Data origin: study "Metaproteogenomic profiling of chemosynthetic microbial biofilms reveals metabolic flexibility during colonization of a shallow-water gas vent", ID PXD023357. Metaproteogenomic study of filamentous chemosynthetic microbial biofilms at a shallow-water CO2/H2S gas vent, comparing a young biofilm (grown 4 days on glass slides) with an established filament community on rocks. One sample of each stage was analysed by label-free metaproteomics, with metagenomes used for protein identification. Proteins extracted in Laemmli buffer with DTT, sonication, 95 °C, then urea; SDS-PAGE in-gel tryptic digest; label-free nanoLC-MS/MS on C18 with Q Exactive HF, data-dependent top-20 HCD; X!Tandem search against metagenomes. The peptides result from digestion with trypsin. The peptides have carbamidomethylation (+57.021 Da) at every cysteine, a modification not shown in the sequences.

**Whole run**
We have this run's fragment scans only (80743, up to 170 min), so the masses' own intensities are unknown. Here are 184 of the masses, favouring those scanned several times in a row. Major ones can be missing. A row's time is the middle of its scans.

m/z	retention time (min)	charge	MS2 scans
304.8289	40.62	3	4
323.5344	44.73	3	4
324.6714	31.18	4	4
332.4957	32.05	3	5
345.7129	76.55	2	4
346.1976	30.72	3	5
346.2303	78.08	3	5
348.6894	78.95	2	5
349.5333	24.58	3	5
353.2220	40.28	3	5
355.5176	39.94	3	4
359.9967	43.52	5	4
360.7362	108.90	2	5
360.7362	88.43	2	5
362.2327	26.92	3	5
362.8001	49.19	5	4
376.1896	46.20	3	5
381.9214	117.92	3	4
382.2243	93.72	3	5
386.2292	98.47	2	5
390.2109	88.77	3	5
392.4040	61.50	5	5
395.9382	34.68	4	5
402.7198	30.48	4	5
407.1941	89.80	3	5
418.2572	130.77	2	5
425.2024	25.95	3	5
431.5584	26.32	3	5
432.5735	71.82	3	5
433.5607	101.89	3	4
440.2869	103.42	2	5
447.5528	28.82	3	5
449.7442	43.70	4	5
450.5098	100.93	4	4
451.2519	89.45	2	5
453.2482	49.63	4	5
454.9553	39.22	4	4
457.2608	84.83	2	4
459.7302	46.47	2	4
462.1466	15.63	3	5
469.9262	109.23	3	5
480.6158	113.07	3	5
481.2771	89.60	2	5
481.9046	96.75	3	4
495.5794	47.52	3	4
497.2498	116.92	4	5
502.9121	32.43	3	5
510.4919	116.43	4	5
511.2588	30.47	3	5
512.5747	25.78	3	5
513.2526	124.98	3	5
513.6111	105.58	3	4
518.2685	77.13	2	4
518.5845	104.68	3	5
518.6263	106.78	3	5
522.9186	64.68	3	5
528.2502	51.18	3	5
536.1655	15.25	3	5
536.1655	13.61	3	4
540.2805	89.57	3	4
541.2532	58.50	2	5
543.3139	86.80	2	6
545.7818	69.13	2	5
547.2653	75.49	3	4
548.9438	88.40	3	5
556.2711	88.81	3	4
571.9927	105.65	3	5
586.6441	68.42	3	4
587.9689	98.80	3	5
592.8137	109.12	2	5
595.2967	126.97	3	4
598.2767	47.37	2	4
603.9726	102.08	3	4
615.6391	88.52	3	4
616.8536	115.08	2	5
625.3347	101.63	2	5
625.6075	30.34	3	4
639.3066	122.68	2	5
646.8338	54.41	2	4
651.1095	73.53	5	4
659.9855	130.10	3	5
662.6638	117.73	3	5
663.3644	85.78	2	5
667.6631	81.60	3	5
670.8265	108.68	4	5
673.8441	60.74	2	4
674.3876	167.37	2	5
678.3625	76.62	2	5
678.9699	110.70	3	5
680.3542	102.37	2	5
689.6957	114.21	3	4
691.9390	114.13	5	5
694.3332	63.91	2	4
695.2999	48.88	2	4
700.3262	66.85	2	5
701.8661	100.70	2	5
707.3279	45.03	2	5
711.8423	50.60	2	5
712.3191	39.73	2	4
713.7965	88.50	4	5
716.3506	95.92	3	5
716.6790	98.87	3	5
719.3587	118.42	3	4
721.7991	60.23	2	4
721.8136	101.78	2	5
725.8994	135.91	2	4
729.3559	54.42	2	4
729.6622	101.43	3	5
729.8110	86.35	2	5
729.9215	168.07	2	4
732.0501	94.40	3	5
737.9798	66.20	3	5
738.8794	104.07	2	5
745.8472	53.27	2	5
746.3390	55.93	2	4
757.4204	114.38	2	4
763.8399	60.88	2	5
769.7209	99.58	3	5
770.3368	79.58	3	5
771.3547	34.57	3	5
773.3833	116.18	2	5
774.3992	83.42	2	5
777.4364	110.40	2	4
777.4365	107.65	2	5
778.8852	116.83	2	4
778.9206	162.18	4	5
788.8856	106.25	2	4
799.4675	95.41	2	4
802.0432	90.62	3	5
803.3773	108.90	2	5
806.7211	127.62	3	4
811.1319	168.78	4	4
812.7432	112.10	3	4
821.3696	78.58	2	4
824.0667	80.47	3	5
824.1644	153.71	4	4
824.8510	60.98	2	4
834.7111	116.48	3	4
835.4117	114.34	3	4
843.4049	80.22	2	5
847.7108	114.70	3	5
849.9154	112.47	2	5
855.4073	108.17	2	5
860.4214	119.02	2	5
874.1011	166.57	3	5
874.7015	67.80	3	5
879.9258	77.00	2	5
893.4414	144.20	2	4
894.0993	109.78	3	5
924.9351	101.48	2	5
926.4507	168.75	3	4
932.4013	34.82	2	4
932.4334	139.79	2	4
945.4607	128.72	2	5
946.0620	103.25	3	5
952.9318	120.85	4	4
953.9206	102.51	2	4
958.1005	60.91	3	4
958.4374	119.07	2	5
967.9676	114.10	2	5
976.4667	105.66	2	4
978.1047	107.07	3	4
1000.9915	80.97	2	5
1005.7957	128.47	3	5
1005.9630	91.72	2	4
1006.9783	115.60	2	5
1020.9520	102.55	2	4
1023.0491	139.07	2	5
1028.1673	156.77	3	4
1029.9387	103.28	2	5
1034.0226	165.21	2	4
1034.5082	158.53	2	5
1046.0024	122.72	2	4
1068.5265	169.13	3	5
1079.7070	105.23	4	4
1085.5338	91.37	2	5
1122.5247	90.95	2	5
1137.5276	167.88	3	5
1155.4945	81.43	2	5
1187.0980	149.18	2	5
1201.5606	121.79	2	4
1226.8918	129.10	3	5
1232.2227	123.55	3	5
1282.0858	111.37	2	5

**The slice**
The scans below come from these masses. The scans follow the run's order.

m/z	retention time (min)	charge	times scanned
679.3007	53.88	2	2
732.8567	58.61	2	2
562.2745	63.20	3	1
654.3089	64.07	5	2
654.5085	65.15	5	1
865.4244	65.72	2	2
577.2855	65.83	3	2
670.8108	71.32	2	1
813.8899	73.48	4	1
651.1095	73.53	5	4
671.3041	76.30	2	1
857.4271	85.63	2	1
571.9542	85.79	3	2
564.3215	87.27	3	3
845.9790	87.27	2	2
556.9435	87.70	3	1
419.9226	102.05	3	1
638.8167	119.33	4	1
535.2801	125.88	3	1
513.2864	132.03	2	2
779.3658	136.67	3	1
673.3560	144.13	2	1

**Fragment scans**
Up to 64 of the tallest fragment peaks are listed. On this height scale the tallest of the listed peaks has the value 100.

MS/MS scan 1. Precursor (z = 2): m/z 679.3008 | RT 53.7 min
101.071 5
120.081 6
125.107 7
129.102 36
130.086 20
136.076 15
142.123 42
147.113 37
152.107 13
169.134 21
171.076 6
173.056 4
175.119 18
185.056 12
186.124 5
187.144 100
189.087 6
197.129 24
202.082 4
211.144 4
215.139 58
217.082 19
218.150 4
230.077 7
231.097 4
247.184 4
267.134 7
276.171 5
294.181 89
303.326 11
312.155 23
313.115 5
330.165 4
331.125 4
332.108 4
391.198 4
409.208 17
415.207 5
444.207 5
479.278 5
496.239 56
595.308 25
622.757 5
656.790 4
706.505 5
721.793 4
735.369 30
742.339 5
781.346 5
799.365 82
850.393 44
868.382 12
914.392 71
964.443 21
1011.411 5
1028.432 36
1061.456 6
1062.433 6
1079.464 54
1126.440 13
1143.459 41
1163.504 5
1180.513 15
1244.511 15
Assigned peaks:
m/z 147.113: y1
m/z 294.181: y2
m/z 409.208: y3
m/z 496.239: y4
m/z 595.308: y5
m/z 742.339: y6
m/z 799.365: y7
m/z 914.392: y8
m/z 1028.432: y9
m/z 1143.459: y10
m/z 1244.511: y11
m/z 622.757: y11++
m/z 215.139: b2
m/z 330.165: b3
m/z 444.207: b4
m/z 129.102: y1-H2O
m/z 130.086: y1-NH3
m/z 276.171: y2-H2O
m/z 391.198: y3-H2O
m/z 735.369: y7-CH4SO
m/z 781.346: y7-H2O
m/z 850.393: y8-CH4SO
m/z 1011.411: y9-NH3
m/z 1079.464: y10-CH4SO
m/z 1126.440: y10-NH3
m/z 1180.513: y11-CH4SO
m/z 197.129: b2-H2O
m/z 312.155: b3-H2O
m/z 187.144: a2
m/z 173.056: N[+0.9840]G internal
m/z 189.087: TD-CO internal
m/z 202.082: DN-CO internal
m/z 217.082: TD internal
m/z 230.077: DN internal
m/z 313.115: TDN-H2O internal
m/z 331.125: TDN internal
m/z 120.081: immonium F
Candidate peptides:
* LTDNN[+0.9840]GM[+15.9949]VSDFK | very strong

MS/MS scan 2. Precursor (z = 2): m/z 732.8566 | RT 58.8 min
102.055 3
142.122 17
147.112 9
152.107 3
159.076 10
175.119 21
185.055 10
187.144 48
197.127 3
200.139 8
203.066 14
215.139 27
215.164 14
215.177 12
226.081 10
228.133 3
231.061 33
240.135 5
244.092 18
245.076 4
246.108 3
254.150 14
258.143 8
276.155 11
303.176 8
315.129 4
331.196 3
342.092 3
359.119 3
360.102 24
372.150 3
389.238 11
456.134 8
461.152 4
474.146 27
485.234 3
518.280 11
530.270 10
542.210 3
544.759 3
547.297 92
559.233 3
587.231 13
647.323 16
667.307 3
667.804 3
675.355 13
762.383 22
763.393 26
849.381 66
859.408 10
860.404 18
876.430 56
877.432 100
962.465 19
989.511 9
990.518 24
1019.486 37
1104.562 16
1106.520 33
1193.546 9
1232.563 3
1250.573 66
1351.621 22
Assigned peaks:
m/z 147.112: y1
m/z 276.155: y2
m/z 389.238: y3
m/z 518.280: y4
m/z 647.323: y5
m/z 849.381: y7
m/z 962.465: y8
m/z 1019.486: y9
m/z 1106.520: y10
m/z 1193.546: y11
m/z 1250.573: y12
m/z 1351.621: y13
m/z 215.139: b2
m/z 258.143: y2-H2O
m/z 544.759: y10-H2O++
m/z 1232.563: y12-H2O
m/z 667.307: y13-H2O++
m/z 667.804: y13-NH3++
m/z 197.127: b2-H2O
m/z 254.150: b3-H2O
m/z 485.234: b6-H2O
m/z 187.144: a2
m/z 246.108: TGS internal
m/z 461.152: SDEE internal
m/z 102.055: immonium E
Candidate peptides:
* ITGSSGLSDEEIEK | very strong
Likely co-fragmented peptide: DDENINSQPFQR (2+), giving y1 175.119, b2 231.061, y2 303.176, b3 360.102, b4 474.146, y4 547.297, b5 587.231, y5 675.355, y6 762.383, y7 876.430, y8 989.511

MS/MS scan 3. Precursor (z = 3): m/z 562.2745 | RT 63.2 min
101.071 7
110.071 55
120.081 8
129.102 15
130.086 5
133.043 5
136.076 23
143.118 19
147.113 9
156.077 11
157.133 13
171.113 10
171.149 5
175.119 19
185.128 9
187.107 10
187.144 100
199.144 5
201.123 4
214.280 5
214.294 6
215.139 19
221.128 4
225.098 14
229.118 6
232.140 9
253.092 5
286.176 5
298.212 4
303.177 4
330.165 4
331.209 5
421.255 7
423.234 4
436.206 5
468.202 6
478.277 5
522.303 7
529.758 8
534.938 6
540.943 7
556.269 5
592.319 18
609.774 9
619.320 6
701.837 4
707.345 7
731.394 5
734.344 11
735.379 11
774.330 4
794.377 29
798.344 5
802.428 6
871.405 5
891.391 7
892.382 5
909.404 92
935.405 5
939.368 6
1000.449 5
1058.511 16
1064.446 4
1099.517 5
Assigned peaks:
m/z 175.119: y1
m/z 421.255: y3
m/z 798.344: y6
m/z 935.405: y7
m/z 468.202: y7++
m/z 1064.446: y8
m/z 225.098: b2
m/z 423.234: b4
m/z 522.303: b5
m/z 619.320: y5-CH4SO
m/z 734.344: y6-CH4SO
m/z 871.405: y7-CH4SO
m/z 436.206: y7-CH4SO++
m/z 1000.449: y8-CH4SO
m/z 1099.517: y9-CH4SO
m/z 540.943: parent-CH4SO+++
m/z 556.269: parent-H2O+++
m/z 110.071: immonium H
m/z 120.081: immonium F
Candidate peptides:
* HSVVVVEHDM[+15.9949]DFVR | very strong

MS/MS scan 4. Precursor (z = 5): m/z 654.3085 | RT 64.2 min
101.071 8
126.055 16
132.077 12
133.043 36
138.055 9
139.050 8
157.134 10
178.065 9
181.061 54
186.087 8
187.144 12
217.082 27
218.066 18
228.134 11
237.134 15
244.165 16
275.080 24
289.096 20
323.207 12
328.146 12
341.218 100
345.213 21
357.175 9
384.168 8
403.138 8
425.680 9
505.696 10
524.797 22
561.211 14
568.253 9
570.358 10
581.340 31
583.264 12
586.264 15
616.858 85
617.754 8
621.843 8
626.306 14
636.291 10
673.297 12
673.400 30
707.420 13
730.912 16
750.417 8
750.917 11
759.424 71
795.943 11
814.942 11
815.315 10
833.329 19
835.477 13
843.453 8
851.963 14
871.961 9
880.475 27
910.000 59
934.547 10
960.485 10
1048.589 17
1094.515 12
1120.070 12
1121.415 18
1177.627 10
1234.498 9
Assigned peaks:
m/z 244.165: y2
m/z 341.218: y3
m/z 237.134: b2
m/z 384.168: b3
m/z 586.264: b5
m/z 673.297: b6
m/z 833.329: b7
m/z 1121.415: b9
m/z 561.211: b9++
m/z 1234.498: b10
m/z 617.754: b10++
m/z 323.207: y3-H2O
m/z 750.417: y14-NH3++
m/z 568.253: b5-H2O
m/z 328.146: b6-H2O++
m/z 815.315: b7-H2O
m/z 275.080: CGG internal
m/z 357.175: GDIA internal
m/z 403.138: CGGQ internal
m/z 101.071: immonium Q
m/z 133.043: immonium C(cam)
m/z 750.917: y14-NH3++ M+1
Candidate peptides:
* VHM[+15.9949]TTSCCQINCGGQGDIAIN[+0.9840]VQHVKPPK via the M+1 peak | weak
* VHM[+15.9949]TTSCCQIN[+0.9840]CGGQGDIAINVQHVKPPK via the M+1 peak | very weak
* VHM[+15.9949]TTSCCQINCGGQ[+0.9840]GDIAINVQHVKPPK via the M+1 peak | very weak
* VHM[+15.9949]TTSCCQINCGGQGDIAINVQ[+0.9840]HVKPPK via the M+1 peak | very weak

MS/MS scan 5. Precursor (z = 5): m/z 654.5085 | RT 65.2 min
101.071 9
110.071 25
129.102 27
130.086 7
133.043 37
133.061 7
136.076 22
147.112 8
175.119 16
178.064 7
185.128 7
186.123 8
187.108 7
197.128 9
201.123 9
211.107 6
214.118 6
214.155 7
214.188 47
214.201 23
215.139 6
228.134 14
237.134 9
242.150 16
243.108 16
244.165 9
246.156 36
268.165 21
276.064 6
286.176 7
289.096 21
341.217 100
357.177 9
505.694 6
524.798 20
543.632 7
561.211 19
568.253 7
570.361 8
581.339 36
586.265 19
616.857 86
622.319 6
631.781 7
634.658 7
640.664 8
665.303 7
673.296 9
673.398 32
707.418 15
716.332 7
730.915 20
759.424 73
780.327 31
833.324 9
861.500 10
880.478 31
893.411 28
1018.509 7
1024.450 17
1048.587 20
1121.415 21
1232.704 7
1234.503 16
Assigned peaks:
m/z 147.112: y1
m/z 244.165: y2
m/z 341.217: y3
m/z 237.134: b2
m/z 586.265: b5
m/z 673.296: b6
m/z 833.324: b7
m/z 1121.415: b9
m/z 561.211: b9++
m/z 1234.503: b10
m/z 129.102: y1-H2O
m/z 130.086: y1-NH3
m/z 568.253: b5-H2O
m/z 243.108: GGQ internal
m/z 357.177: GDIA internal
m/z 101.071: immonium Q
m/z 110.071: immonium H
m/z 133.043: immonium C(cam)
Candidate peptides:
* VHM[+15.9949]TTSCCQINCGGQGDIAIN[+0.9840]VQHVKPPK via the M+2 peak | very weak
* VHM[+15.9949]TTSCCQIN[+0.9840]CGGQGDIAINVQHVKPPK via the M+2 peak | very weak
* VHM[+15.9949]TTSCCQINCGGQ[+0.9840]GDIAINVQHVKPPK via the M+2 peak | very weak
* VHM[+15.9949]TTSCCQINCGGQGDIAINVQ[+0.9840]HVKPPK via the M+2 peak | very weak

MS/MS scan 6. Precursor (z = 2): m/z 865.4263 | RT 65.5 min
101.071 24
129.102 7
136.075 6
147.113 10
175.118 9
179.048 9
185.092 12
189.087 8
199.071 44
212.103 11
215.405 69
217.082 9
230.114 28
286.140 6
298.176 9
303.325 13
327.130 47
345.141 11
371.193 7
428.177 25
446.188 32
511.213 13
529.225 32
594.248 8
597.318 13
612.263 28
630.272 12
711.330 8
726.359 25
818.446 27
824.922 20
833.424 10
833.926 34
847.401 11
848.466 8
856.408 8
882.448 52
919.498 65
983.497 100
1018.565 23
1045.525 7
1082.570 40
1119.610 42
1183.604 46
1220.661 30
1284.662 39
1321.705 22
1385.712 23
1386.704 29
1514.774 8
Assigned peaks:
m/z 147.113: y1
m/z 597.318: y4
m/z 726.359: y5
m/z 882.448: y7
m/z 983.497: y8
m/z 1082.570: y9
m/z 1183.604: y10
m/z 1284.662: y11
m/z 129.102: y1-H2O
m/z 818.446: y7-CH4SO
m/z 919.498: y8-CH4SO
m/z 1018.565: y9-CH4SO
m/z 1119.610: y10-CH4SO
m/z 1220.661: y11-CH4SO
m/z 856.408: parent-NH3++
m/z 286.140: GVE internal
m/z 101.071: immonium Q
Candidate peptides:
* DNQSTTVTGVEM[+15.9949]FRK via the M+1 peak | strong

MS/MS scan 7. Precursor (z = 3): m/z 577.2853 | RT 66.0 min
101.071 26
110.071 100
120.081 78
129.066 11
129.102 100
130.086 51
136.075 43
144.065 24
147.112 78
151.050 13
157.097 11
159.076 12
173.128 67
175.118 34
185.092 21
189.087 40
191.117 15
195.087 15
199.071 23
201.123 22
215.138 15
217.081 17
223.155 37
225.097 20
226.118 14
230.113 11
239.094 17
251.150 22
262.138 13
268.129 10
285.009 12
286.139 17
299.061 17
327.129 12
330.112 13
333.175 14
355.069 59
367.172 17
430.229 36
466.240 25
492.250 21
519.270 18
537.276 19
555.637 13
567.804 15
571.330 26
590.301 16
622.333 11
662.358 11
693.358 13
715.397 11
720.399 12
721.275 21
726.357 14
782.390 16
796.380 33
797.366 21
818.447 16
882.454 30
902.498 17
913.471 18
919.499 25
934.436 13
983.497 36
Assigned peaks:
m/z 147.112: y1
m/z 726.357: y5
m/z 882.454: y7
m/z 983.497: y8
m/z 492.250: y8++
m/z 129.102: y1-H2O
m/z 130.086: y1-NH3
m/z 662.358: y5-CH4SO
m/z 818.447: y7-CH4SO
m/z 919.499: y8-CH4SO
m/z 101.071: immonium Q
m/z 120.081: immonium F
Candidate peptides:
* DNQSTTVTGVEM[+15.9949]FRK via the M+1 peak | weak

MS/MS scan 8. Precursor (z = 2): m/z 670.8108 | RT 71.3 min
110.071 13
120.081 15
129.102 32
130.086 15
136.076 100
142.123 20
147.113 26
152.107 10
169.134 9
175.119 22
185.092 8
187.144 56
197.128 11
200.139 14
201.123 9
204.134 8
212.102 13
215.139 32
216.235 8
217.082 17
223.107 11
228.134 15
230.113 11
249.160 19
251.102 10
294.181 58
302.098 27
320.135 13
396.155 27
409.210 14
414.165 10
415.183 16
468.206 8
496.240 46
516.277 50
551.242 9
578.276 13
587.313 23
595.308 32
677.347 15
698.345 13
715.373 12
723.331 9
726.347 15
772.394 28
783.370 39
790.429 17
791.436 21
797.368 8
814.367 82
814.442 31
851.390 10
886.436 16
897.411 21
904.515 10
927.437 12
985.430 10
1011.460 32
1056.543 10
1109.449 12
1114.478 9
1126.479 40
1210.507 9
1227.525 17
Relative to scan 1, the neutral mass is about 16.98 Da lighter. The peaks in common include scan 1's b2, y1, y2, y3, y4 and y5. Moved by the same mass: scan 1's y8 to 897.411, y9 to 1011.460, y10 to 1126.479, y11 to 1227.525.
Assigned peaks:
m/z 147.113: y1
m/z 294.181: y2
m/z 409.210: y3
m/z 496.240: y4
m/z 595.308: y5
m/z 726.347: y6
m/z 783.370: y7
m/z 897.411: y8
m/z 1011.460: y9
m/z 1126.479: y10
m/z 1227.525: y11
m/z 215.139: b2
m/z 129.102: y1-H2O
m/z 130.086: y1-NH3
m/z 578.276: y5-NH3
m/z 1109.449: y10-NH3
m/z 1210.507: y11-NH3
m/z 197.128: b2-H2O
m/z 187.144: a2
m/z 120.081: immonium F
Candidate peptides:
* LTDNNGMVSDFK | very strong

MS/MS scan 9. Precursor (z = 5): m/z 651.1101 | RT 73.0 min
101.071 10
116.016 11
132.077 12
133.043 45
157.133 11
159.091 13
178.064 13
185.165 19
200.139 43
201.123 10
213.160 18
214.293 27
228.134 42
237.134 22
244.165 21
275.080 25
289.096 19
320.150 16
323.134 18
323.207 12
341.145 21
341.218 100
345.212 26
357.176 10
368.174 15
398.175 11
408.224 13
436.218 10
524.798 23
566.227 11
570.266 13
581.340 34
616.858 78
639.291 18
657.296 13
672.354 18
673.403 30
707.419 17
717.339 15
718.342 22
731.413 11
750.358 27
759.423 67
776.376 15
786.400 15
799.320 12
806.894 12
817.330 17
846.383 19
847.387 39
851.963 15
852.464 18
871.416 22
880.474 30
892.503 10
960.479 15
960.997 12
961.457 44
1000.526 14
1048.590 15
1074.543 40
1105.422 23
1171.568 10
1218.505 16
Assigned peaks:
m/z 244.165: y2
m/z 341.218: y3
m/z 237.134: b2
m/z 368.174: b3
m/z 570.266: b5
m/z 657.296: b6
m/z 817.330: b7
m/z 1105.422: b9
m/z 1218.505: b10
m/z 323.207: y3-H2O
m/z 639.291: b6-H2O
m/z 320.150: b6-H2O++
m/z 799.320: b7-H2O
m/z 275.080: CGG internal
m/z 357.176: GDIA internal
m/z 101.071: immonium Q
m/z 133.043: immonium C(cam)
Candidate peptides:
* VHMTTSCCQINCGGQGDIAIN[+0.9840]VQHVKPPK via the M+1 peak | very weak
* VHMTTSCCQIN[+0.9840]CGGQGDIAINVQHVKPPK via the M+1 peak | very weak
* VHMTTSCCQINCGGQ[+0.9840]GDIAINVQHVKPPK via the M+1 peak | very weak
* VHMTTSCCQINCGGQGDIAINVQ[+0.9840]HVKPPK via the M+1 peak | very weak

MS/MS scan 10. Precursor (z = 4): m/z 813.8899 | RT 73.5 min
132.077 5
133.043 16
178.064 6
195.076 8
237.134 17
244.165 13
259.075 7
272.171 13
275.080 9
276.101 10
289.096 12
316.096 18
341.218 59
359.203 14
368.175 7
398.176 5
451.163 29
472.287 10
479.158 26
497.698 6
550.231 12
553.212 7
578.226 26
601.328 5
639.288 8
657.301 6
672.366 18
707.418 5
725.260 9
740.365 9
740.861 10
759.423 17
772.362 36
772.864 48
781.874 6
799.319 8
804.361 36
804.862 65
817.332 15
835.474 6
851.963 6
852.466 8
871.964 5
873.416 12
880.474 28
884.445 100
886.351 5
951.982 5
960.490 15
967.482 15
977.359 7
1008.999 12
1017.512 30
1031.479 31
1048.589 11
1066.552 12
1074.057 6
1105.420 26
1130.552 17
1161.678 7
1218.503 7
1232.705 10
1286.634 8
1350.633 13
Assigned peaks:
m/z 244.165: y2
m/z 341.218: y3
m/z 237.134: b2
m/z 368.175: b3
m/z 657.301: b6
m/z 817.332: b7
m/z 977.359: b8
m/z 1105.420: b9
m/z 553.212: b9++
m/z 1218.503: b10
m/z 639.288: b6-H2O
m/z 799.319: b7-H2O
m/z 133.043: immonium C(cam)
Candidate peptides:
* VHMTTSCCQINCGGQGDIAIN[+0.9840]VQHVKPPK via the M+2 peak | very weak
* VHMTTSCCQINCGGQGDIAINVQHVKPPK via the M+3 peak | very weak
* VHMTTSCCQIN[+0.9840]CGGQGDIAINVQHVKPPK via the M+2 peak | very weak
* VHMTTSCCQINCGGQGDIAINVQ[+0.9840]HVKPPK via the M+2 peak | very weak

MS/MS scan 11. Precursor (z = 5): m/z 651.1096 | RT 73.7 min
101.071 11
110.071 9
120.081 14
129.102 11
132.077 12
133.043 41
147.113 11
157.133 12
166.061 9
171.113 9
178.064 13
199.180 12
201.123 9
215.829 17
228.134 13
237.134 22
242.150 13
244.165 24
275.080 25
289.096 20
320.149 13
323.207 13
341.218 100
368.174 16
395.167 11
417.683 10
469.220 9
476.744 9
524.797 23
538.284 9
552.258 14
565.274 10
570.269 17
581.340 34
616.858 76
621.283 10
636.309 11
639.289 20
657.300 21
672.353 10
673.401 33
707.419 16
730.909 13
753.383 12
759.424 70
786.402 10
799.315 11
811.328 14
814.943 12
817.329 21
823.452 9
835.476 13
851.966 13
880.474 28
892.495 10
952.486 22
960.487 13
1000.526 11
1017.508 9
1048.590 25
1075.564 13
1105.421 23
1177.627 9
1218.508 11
Assigned peaks:
m/z 147.113: y1
m/z 244.165: y2
m/z 341.218: y3
m/z 171.113: y3++
m/z 237.134: b2
m/z 368.174: b3
m/z 469.220: b4
m/z 570.269: b5
m/z 657.300: b6
m/z 817.329: b7
m/z 1105.421: b9
m/z 1218.508: b10
m/z 129.102: y1-H2O
m/z 323.207: y3-H2O
m/z 552.258: b5-H2O
m/z 639.289: b6-H2O
m/z 320.149: b6-H2O++
m/z 799.315: b7-H2O
m/z 275.080: CGG internal
m/z 101.071: immonium Q
m/z 110.071: immonium H
m/z 133.043: immonium C(cam)
Candidate peptides:
* VHMTTSCCQINCGGQGDIAIN[+0.9840]VQHVKPPK via the M+1 peak | very weak
* VHMTTSCCQIN[+0.9840]CGGQGDIAINVQHVKPPK via the M+1 peak | very weak
* VHMTTSCCQINCGGQGDIAINVQ[+0.9840]HVKPPK via the M+1 peak | very weak
* VHMTTSCCQINCGGQ[+0.9840]GDIAINVQHVKPPK via the M+1 peak | very weak

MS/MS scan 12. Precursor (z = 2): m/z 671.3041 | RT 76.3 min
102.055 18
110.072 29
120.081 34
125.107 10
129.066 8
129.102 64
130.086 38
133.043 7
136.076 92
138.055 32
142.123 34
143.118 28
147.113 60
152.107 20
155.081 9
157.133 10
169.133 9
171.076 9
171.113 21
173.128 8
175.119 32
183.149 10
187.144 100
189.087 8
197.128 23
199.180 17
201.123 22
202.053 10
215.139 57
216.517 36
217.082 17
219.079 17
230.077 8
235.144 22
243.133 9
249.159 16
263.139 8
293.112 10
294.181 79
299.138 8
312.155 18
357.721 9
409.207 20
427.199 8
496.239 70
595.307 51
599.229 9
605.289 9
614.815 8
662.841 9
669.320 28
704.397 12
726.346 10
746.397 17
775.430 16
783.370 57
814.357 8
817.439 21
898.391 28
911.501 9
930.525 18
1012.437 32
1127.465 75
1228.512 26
Against scan 8, the neutral mass is about 0.99 Da heavier. Shared peaks include scan 8's b2, y1, y2, y3, y4, y5, y6 and y7. Shifted by that mass: that scan's y8 to 898.391, y9 to 1012.437, y10 to 1127.465, y11 to 1228.512.
Assigned peaks:
m/z 147.113: y1
m/z 294.181: y2
m/z 409.207: y3
m/z 496.239: y4
m/z 595.307: y5
m/z 726.346: y6
m/z 783.370: y7
m/z 898.391: y8
m/z 1012.437: y9
m/z 1127.465: y10
m/z 1228.512: y11
m/z 215.139: b2
m/z 129.102: y1-H2O
m/z 130.086: y1-NH3
m/z 197.128: b2-H2O
m/z 312.155: b3-H2O
m/z 599.229: b6-NH3
m/z 187.144: a2
m/z 189.087: TD-CO internal
m/z 217.082: TD internal
m/z 230.077: DN internal
m/z 120.081: immonium F
Candidate peptides:
* LTDNN[+0.9840]GMVSDFK | very strong

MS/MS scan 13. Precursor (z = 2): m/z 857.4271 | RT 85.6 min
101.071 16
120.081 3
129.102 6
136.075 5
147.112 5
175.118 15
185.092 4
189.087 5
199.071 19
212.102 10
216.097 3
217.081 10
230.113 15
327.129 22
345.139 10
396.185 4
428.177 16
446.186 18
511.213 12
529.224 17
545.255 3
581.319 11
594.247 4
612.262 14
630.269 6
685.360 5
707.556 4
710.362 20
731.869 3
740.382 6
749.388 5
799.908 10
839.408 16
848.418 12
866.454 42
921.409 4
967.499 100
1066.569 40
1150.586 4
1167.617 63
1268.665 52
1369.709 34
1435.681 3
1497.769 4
Assigned peaks:
m/z 147.112: y1
m/z 581.319: y4
m/z 710.362: y5
m/z 866.454: y7
m/z 967.499: y8
m/z 1066.569: y9
m/z 1167.617: y10
m/z 1268.665: y11
m/z 129.102: y1-H2O
m/z 1150.586: y10-NH3
m/z 189.087: ST internal
m/z 216.097: QS internal
m/z 101.071: immonium Q
m/z 120.081: immonium F
Candidate peptides:
* DNQSTTVTGVEMFRK via the M+1 peak | strong

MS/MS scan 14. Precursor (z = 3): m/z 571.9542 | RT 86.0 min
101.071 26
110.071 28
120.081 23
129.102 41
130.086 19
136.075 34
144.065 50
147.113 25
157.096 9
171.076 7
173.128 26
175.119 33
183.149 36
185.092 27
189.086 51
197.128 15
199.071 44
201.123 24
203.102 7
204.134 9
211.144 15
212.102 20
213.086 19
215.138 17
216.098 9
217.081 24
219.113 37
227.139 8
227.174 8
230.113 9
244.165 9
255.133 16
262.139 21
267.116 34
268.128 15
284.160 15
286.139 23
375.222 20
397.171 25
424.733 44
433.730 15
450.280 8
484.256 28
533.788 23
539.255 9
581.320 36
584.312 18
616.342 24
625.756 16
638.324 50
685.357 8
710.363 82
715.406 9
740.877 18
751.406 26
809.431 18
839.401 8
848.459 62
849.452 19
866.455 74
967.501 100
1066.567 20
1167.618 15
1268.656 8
Assigned peaks:
m/z 147.113: y1
m/z 450.280: y3
m/z 581.320: y4
m/z 710.363: y5
m/z 809.431: y6
m/z 866.455: y7
m/z 433.730: y7++
m/z 967.501: y8
m/z 484.256: y8++
m/z 1066.567: y9
m/z 533.788: y9++
m/z 1167.618: y10
m/z 584.312: y10++
m/z 1268.656: y11
m/z 129.102: y1-H2O
m/z 130.086: y1-NH3
m/z 268.128: GVE-H2O internal
m/z 286.139: GVE internal
m/z 101.071: immonium Q
m/z 120.081: immonium F
Candidate peptides:
* DNQSTTVTGVEMFRK via the M+1 peak | strong
* DN[+0.9840]QSTTVTGVEMFRK | very weak

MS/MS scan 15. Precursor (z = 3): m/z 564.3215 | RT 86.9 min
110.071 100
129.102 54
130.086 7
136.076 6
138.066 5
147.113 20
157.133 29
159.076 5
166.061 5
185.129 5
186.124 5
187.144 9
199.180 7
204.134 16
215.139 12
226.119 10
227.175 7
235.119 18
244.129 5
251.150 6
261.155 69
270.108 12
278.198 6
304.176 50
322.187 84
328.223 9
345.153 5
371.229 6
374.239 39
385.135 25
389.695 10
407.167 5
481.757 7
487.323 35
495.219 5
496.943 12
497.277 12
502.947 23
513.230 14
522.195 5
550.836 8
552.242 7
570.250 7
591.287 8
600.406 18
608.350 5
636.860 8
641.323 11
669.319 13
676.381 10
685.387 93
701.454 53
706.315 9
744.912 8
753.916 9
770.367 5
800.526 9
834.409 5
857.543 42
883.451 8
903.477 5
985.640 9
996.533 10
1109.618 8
Assigned peaks:
m/z 147.113: y1
m/z 204.134: y2
m/z 261.155: y3
m/z 374.239: y4
m/z 487.323: y5
m/z 600.406: y6
m/z 701.454: y7
m/z 800.526: y8
m/z 857.543: y9
m/z 985.640: y10
m/z 550.836: y11++
m/z 608.350: y12++
m/z 636.860: y13++
m/z 685.387: y14++
m/z 753.916: y15++
m/z 502.947: y15+++
m/z 185.129: b2
m/z 322.187: b3
m/z 591.287: b6
m/z 706.315: b7
m/z 834.409: b8
m/z 129.102: y1-H2O
m/z 130.086: y1-NH3
m/z 186.124: y2-H2O
m/z 244.129: y3-NH3
m/z 676.381: y14-H2O++
m/z 744.912: y15-H2O++
m/z 304.176: b3-H2O
m/z 157.133: a2
m/z 187.144: TI-CO internal
m/z 199.180: IL-CO internal
m/z 215.139: TI internal
m/z 227.175: IL internal
m/z 235.119: HP internal
m/z 251.150: LH internal
m/z 270.108: PGD internal
m/z 328.223: TIL internal
m/z 371.229: GVTI internal
m/z 385.135: PGDD internal
m/z 407.167: HPGD internal
m/z 513.230: PGDDK internal
m/z 570.250: PGDDKG internal
m/z 110.071: immonium H
Candidate peptides:
* ALHPGDDKGVTILIGGK | very strong

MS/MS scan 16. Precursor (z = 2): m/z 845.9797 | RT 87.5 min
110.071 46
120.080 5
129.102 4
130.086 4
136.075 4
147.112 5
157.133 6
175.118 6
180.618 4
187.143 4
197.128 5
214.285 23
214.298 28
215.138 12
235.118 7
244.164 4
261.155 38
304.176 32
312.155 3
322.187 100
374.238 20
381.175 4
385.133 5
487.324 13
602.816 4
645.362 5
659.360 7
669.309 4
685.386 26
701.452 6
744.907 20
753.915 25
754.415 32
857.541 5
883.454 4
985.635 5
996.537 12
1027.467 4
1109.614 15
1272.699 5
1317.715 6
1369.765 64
Same neutral mass as scan 15, in a different charge state. Recurring here: that scan's y3, y4, y5, y7, y9, y10, y14++ and y15++.
Assigned peaks:
m/z 147.112: y1
m/z 261.155: y3
m/z 374.238: y4
m/z 487.324: y5
m/z 701.452: y7
m/z 857.541: y9
m/z 985.635: y10
m/z 1272.699: y13
m/z 1369.765: y14
m/z 685.386: y14++
m/z 753.915: y15++
m/z 322.187: b3
m/z 602.816: b12++
m/z 1317.715: b13
m/z 659.360: b13++
m/z 129.102: y1-H2O
m/z 130.086: y1-NH3
m/z 744.907: y15-H2O++
m/z 304.176: b3-H2O
m/z 157.133: a2
m/z 187.143: TI-CO internal
m/z 197.128: TI-H2O internal
m/z 215.138: TI internal
m/z 235.118: HP internal
m/z 385.133: PGDD internal
m/z 110.071: immonium H
m/z 754.415: y15++ M+1
Candidate peptides:
* ALHPGDDKGVTILIGGK | very strong

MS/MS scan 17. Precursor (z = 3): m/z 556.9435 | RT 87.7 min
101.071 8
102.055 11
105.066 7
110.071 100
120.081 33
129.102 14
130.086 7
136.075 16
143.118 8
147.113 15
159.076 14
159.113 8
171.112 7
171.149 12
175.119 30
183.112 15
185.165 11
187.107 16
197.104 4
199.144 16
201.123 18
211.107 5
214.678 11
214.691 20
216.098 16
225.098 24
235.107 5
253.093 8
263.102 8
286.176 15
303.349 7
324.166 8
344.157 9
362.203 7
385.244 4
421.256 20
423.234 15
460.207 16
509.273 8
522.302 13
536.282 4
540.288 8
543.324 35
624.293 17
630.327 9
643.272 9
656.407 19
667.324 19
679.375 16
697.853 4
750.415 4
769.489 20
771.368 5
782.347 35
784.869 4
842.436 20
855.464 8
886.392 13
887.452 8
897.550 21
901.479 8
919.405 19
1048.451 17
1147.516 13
Compared with scan 3, this peptide measures about 15.99 Da lighter. The peaks in common include scan 3's b2, b4, b5, y1 and y3. Moved by the same mass, divided by the ion's charge: scan 3's y6 to 782.347, y7 to 919.405, y7++ to 460.207, y8 to 1048.451.
Assigned peaks:
m/z 175.119: y1
m/z 421.256: y3
m/z 536.282: y4
m/z 667.324: y5
m/z 782.347: y6
m/z 919.405: y7
m/z 460.207: y7++
m/z 1048.451: y8
m/z 1147.516: y9
m/z 225.098: b2
m/z 324.166: b3
m/z 423.234: b4
m/z 522.302: b5
m/z 750.415: b7
m/z 197.104: a2
m/z 159.113: SV-CO internal
m/z 171.149: VV-CO internal
m/z 187.107: SV internal
m/z 199.144: VV internal
m/z 235.107: DF-CO internal
m/z 253.093: HD internal
m/z 263.102: DF internal
m/z 286.176: SVV internal
m/z 385.244: SVVV internal
m/z 102.055: immonium E
m/z 110.071: immonium H
m/z 120.081: immonium F
Candidate peptides:
* HSVVVVEHDMDFVR | very strong

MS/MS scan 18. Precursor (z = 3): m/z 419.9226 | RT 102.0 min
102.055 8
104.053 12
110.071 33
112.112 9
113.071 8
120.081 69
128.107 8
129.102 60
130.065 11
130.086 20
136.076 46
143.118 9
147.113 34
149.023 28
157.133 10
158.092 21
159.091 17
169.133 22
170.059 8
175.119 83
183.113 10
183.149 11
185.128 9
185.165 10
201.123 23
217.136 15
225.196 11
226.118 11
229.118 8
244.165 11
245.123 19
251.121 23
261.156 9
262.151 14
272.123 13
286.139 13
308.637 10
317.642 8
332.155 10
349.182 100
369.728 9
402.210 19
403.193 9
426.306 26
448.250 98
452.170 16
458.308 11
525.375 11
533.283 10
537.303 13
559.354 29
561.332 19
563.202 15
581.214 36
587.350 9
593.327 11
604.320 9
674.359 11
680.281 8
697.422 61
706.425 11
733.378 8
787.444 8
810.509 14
Assigned peaks:
m/z 175.119: y1
m/z 262.151: y2
m/z 349.182: y3
m/z 448.250: y4
m/z 561.332: y5
m/z 733.378: y7
m/z 426.306: b4
m/z 525.375: b5
m/z 697.422: b7
m/z 810.509: b8
m/z 158.092: y1-NH3
m/z 245.123: y2-NH3
m/z 332.155: y3-NH3
m/z 272.123: VGD internal
m/z 286.139: GDI internal
Candidate peptides:
* KLAIVGDIVSSR | very strong

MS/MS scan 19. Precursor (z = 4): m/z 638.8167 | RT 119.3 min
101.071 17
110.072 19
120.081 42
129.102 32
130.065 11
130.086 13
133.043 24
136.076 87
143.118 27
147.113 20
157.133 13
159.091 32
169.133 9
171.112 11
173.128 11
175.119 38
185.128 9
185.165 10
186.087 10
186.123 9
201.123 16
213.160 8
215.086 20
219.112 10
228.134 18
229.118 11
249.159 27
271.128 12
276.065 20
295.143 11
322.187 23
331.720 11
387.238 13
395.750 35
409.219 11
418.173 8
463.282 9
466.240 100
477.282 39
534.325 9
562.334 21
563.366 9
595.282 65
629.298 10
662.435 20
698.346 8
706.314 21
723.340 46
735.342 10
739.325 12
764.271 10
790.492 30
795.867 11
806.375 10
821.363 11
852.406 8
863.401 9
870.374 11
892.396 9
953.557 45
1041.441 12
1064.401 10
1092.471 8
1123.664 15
Assigned peaks:
m/z 175.119: y1
m/z 409.219: y3
m/z 466.240: y4
m/z 595.282: y5
m/z 723.340: y6
m/z 870.374: y7
m/z 1041.441: y9
m/z 322.187: b3
m/z 1123.664: b9
m/z 562.334: b9++
m/z 706.314: y6-NH3
m/z 806.375: y7-CH4SO
m/z 1092.471: y10-CH4SO
m/z 101.071: immonium Q
m/z 110.072: immonium H
m/z 120.081: immonium F
m/z 133.043: immonium C(cam)
m/z 136.076: immonium Y
Candidate peptides:
* LHALVR[+14.0157]YLE[+14.0157]ICDGNM[+15.9949]QEGSFR | very weak

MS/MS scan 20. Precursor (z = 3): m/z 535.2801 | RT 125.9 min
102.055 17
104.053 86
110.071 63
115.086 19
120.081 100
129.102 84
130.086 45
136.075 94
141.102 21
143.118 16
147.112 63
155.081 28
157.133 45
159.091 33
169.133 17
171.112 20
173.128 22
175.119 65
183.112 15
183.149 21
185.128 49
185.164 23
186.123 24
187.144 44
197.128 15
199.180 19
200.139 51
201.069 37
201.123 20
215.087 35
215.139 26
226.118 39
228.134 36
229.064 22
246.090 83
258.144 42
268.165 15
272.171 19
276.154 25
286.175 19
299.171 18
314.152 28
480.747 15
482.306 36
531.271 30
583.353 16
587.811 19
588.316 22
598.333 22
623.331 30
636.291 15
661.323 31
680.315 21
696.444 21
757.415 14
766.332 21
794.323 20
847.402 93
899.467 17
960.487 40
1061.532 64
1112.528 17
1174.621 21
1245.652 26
Assigned peaks:
m/z 147.112: y1
m/z 276.154: y2
m/z 661.323: y5
m/z 847.402: y6
m/z 960.487: y7
m/z 480.747: y7++
m/z 1061.532: y8
m/z 531.271: y8++
m/z 1174.621: y9
m/z 587.811: y9++
m/z 1245.652: y10
m/z 623.331: y10++
m/z 246.090: b2
m/z 129.102: y1-H2O
m/z 130.086: y1-NH3
m/z 258.144: y2-H2O
m/z 229.064: b2-NH3
m/z 268.165: ALT-H2O internal
m/z 286.175: ALT internal
m/z 299.171: NIA internal
m/z 102.055: immonium E
m/z 104.053: immonium M
m/z 159.091: immonium W
m/z 588.316: y9++ M+1
Candidate peptides:
* MNIALTIWNRDEK | very strong

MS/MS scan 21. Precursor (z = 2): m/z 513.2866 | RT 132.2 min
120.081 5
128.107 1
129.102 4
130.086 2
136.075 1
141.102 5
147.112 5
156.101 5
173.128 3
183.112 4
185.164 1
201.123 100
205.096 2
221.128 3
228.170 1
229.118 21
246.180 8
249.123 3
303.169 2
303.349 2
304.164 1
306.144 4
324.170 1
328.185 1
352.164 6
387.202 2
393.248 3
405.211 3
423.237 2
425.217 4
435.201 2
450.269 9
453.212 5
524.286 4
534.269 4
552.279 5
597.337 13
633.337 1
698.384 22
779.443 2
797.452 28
Assigned peaks:
m/z 147.112: y1
m/z 246.180: y2
m/z 393.248: y3
m/z 450.269: y4
m/z 597.337: y5
m/z 698.384: y6
m/z 797.452: y7
m/z 229.118: b2
m/z 328.185: b3
m/z 129.102: y1-H2O
m/z 130.086: y1-NH3
m/z 228.170: y2-H2O
m/z 779.443: y7-H2O
m/z 201.123: a2
m/z 205.096: FG internal
m/z 221.128: TF-CO internal
m/z 249.123: TF internal
m/z 304.164: GFV internal
m/z 306.144: TFG internal
m/z 352.164: FGF internal
m/z 405.211: VTFG internal
m/z 453.212: TFGF internal
m/z 120.081: immonium F
Candidate peptides:
* DIVTFGFVK | very strong

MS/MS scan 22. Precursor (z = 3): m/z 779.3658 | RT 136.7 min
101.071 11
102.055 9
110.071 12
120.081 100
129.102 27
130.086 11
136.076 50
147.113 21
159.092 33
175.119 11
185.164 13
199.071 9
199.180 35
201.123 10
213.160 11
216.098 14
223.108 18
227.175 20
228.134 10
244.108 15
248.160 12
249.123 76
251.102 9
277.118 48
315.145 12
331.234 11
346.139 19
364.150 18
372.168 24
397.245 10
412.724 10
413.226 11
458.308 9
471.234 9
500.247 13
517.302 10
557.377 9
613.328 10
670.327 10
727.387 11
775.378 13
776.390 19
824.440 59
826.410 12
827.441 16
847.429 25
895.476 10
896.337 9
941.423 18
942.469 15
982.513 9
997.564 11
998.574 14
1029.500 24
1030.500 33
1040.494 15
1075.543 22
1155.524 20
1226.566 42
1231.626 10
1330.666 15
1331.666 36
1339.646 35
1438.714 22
Assigned peaks: no assignments
Candidate peptides: unidentified

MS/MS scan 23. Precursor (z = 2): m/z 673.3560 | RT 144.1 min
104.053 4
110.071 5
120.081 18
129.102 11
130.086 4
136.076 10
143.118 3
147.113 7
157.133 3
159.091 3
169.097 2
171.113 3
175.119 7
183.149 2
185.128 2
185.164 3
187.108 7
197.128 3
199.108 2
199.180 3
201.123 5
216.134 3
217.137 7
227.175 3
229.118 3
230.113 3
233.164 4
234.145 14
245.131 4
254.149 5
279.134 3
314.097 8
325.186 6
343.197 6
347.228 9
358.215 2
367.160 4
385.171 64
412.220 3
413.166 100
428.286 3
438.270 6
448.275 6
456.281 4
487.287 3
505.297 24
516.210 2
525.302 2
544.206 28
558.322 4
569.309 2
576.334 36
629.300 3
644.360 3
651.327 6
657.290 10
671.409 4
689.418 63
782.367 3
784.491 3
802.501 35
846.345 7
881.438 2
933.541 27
Assigned peaks:
m/z 147.113: y1
m/z 234.145: y2
m/z 347.228: y3
m/z 448.275: y4
m/z 505.297: y5
m/z 576.334: y6
m/z 689.418: y7
m/z 802.501: y8
m/z 933.541: y9
m/z 314.097: b3
m/z 413.166: b4
m/z 544.206: b5
m/z 657.290: b6
m/z 129.102: y1-H2O
m/z 130.086: y1-NH3
m/z 216.134: y2-H2O
m/z 487.287: y5-H2O
m/z 558.322: y6-H2O
m/z 671.409: y7-H2O
m/z 784.491: y8-H2O
m/z 385.171: a4
m/z 516.210: a5
m/z 629.300: a6
m/z 157.133: LA-CO internal
m/z 185.128: LA internal
m/z 199.180: IL-CO internal
m/z 201.123: LS internal
m/z 217.137: MI-CO internal
m/z 227.175: IL internal
m/z 230.113: AGT internal
m/z 245.131: MI internal
m/z 343.197: LAGT internal
m/z 358.215: MIL internal
m/z 104.053: immonium M
Candidate peptides:
* [-17.0265]-QSDVMILAGTLSK | very strong

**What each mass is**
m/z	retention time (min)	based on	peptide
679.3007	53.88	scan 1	LTDNN[+0.9840]GM[+15.9949]VSDFK
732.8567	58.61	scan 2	ITGSSGLSDEEIEK
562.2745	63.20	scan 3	HSVVVVEHDM[+15.9949]DFVR
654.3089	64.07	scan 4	VHM[+15.9949]TTSCCQINCGGQGDIAIN[+0.9840]VQHVKPPK via the M+1 peak (uncertain)
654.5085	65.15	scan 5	VHM[+15.9949]TTSCCQINCGGQGDIAIN[+0.9840]VQHVKPPK via the M+2 peak (uncertain)
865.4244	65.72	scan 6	DNQSTTVTGVEM[+15.9949]FRK via the M+1 peak
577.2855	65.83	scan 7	DNQSTTVTGVEM[+15.9949]FRK via the M+1 peak (only a guess)
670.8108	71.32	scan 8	LTDNNGMVSDFK
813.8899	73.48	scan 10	VHMTTSCCQINCGGQGDIAIN[+0.9840]VQHVKPPK via the M+2 peak (only a guess)
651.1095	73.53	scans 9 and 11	VHMTTSCCQINCGGQGDIAIN[+0.9840]VQHVKPPK via the M+1 peak (uncertain)
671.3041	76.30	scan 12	LTDNN[+0.9840]GMVSDFK
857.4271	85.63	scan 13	DNQSTTVTGVEMFRK via the M+1 peak
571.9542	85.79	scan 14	DNQSTTVTGVEMFRK via the M+1 peak
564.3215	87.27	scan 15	ALHPGDDKGVTILIGGK
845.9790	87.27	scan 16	ALHPGDDKGVTILIGGK
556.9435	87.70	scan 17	HSVVVVEHDMDFVR
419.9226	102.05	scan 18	KLAIVGDIVSSR
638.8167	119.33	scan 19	LHALVR[+14.0157]YLE[+14.0157]ICDGNM[+15.9949]QEGSFR (only a guess)
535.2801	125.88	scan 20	MNIALTIWNRDEK
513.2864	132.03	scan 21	DIVTFGFVK
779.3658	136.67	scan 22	unassigned
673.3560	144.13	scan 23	[-17.0265]-QSDVMILAGTLSK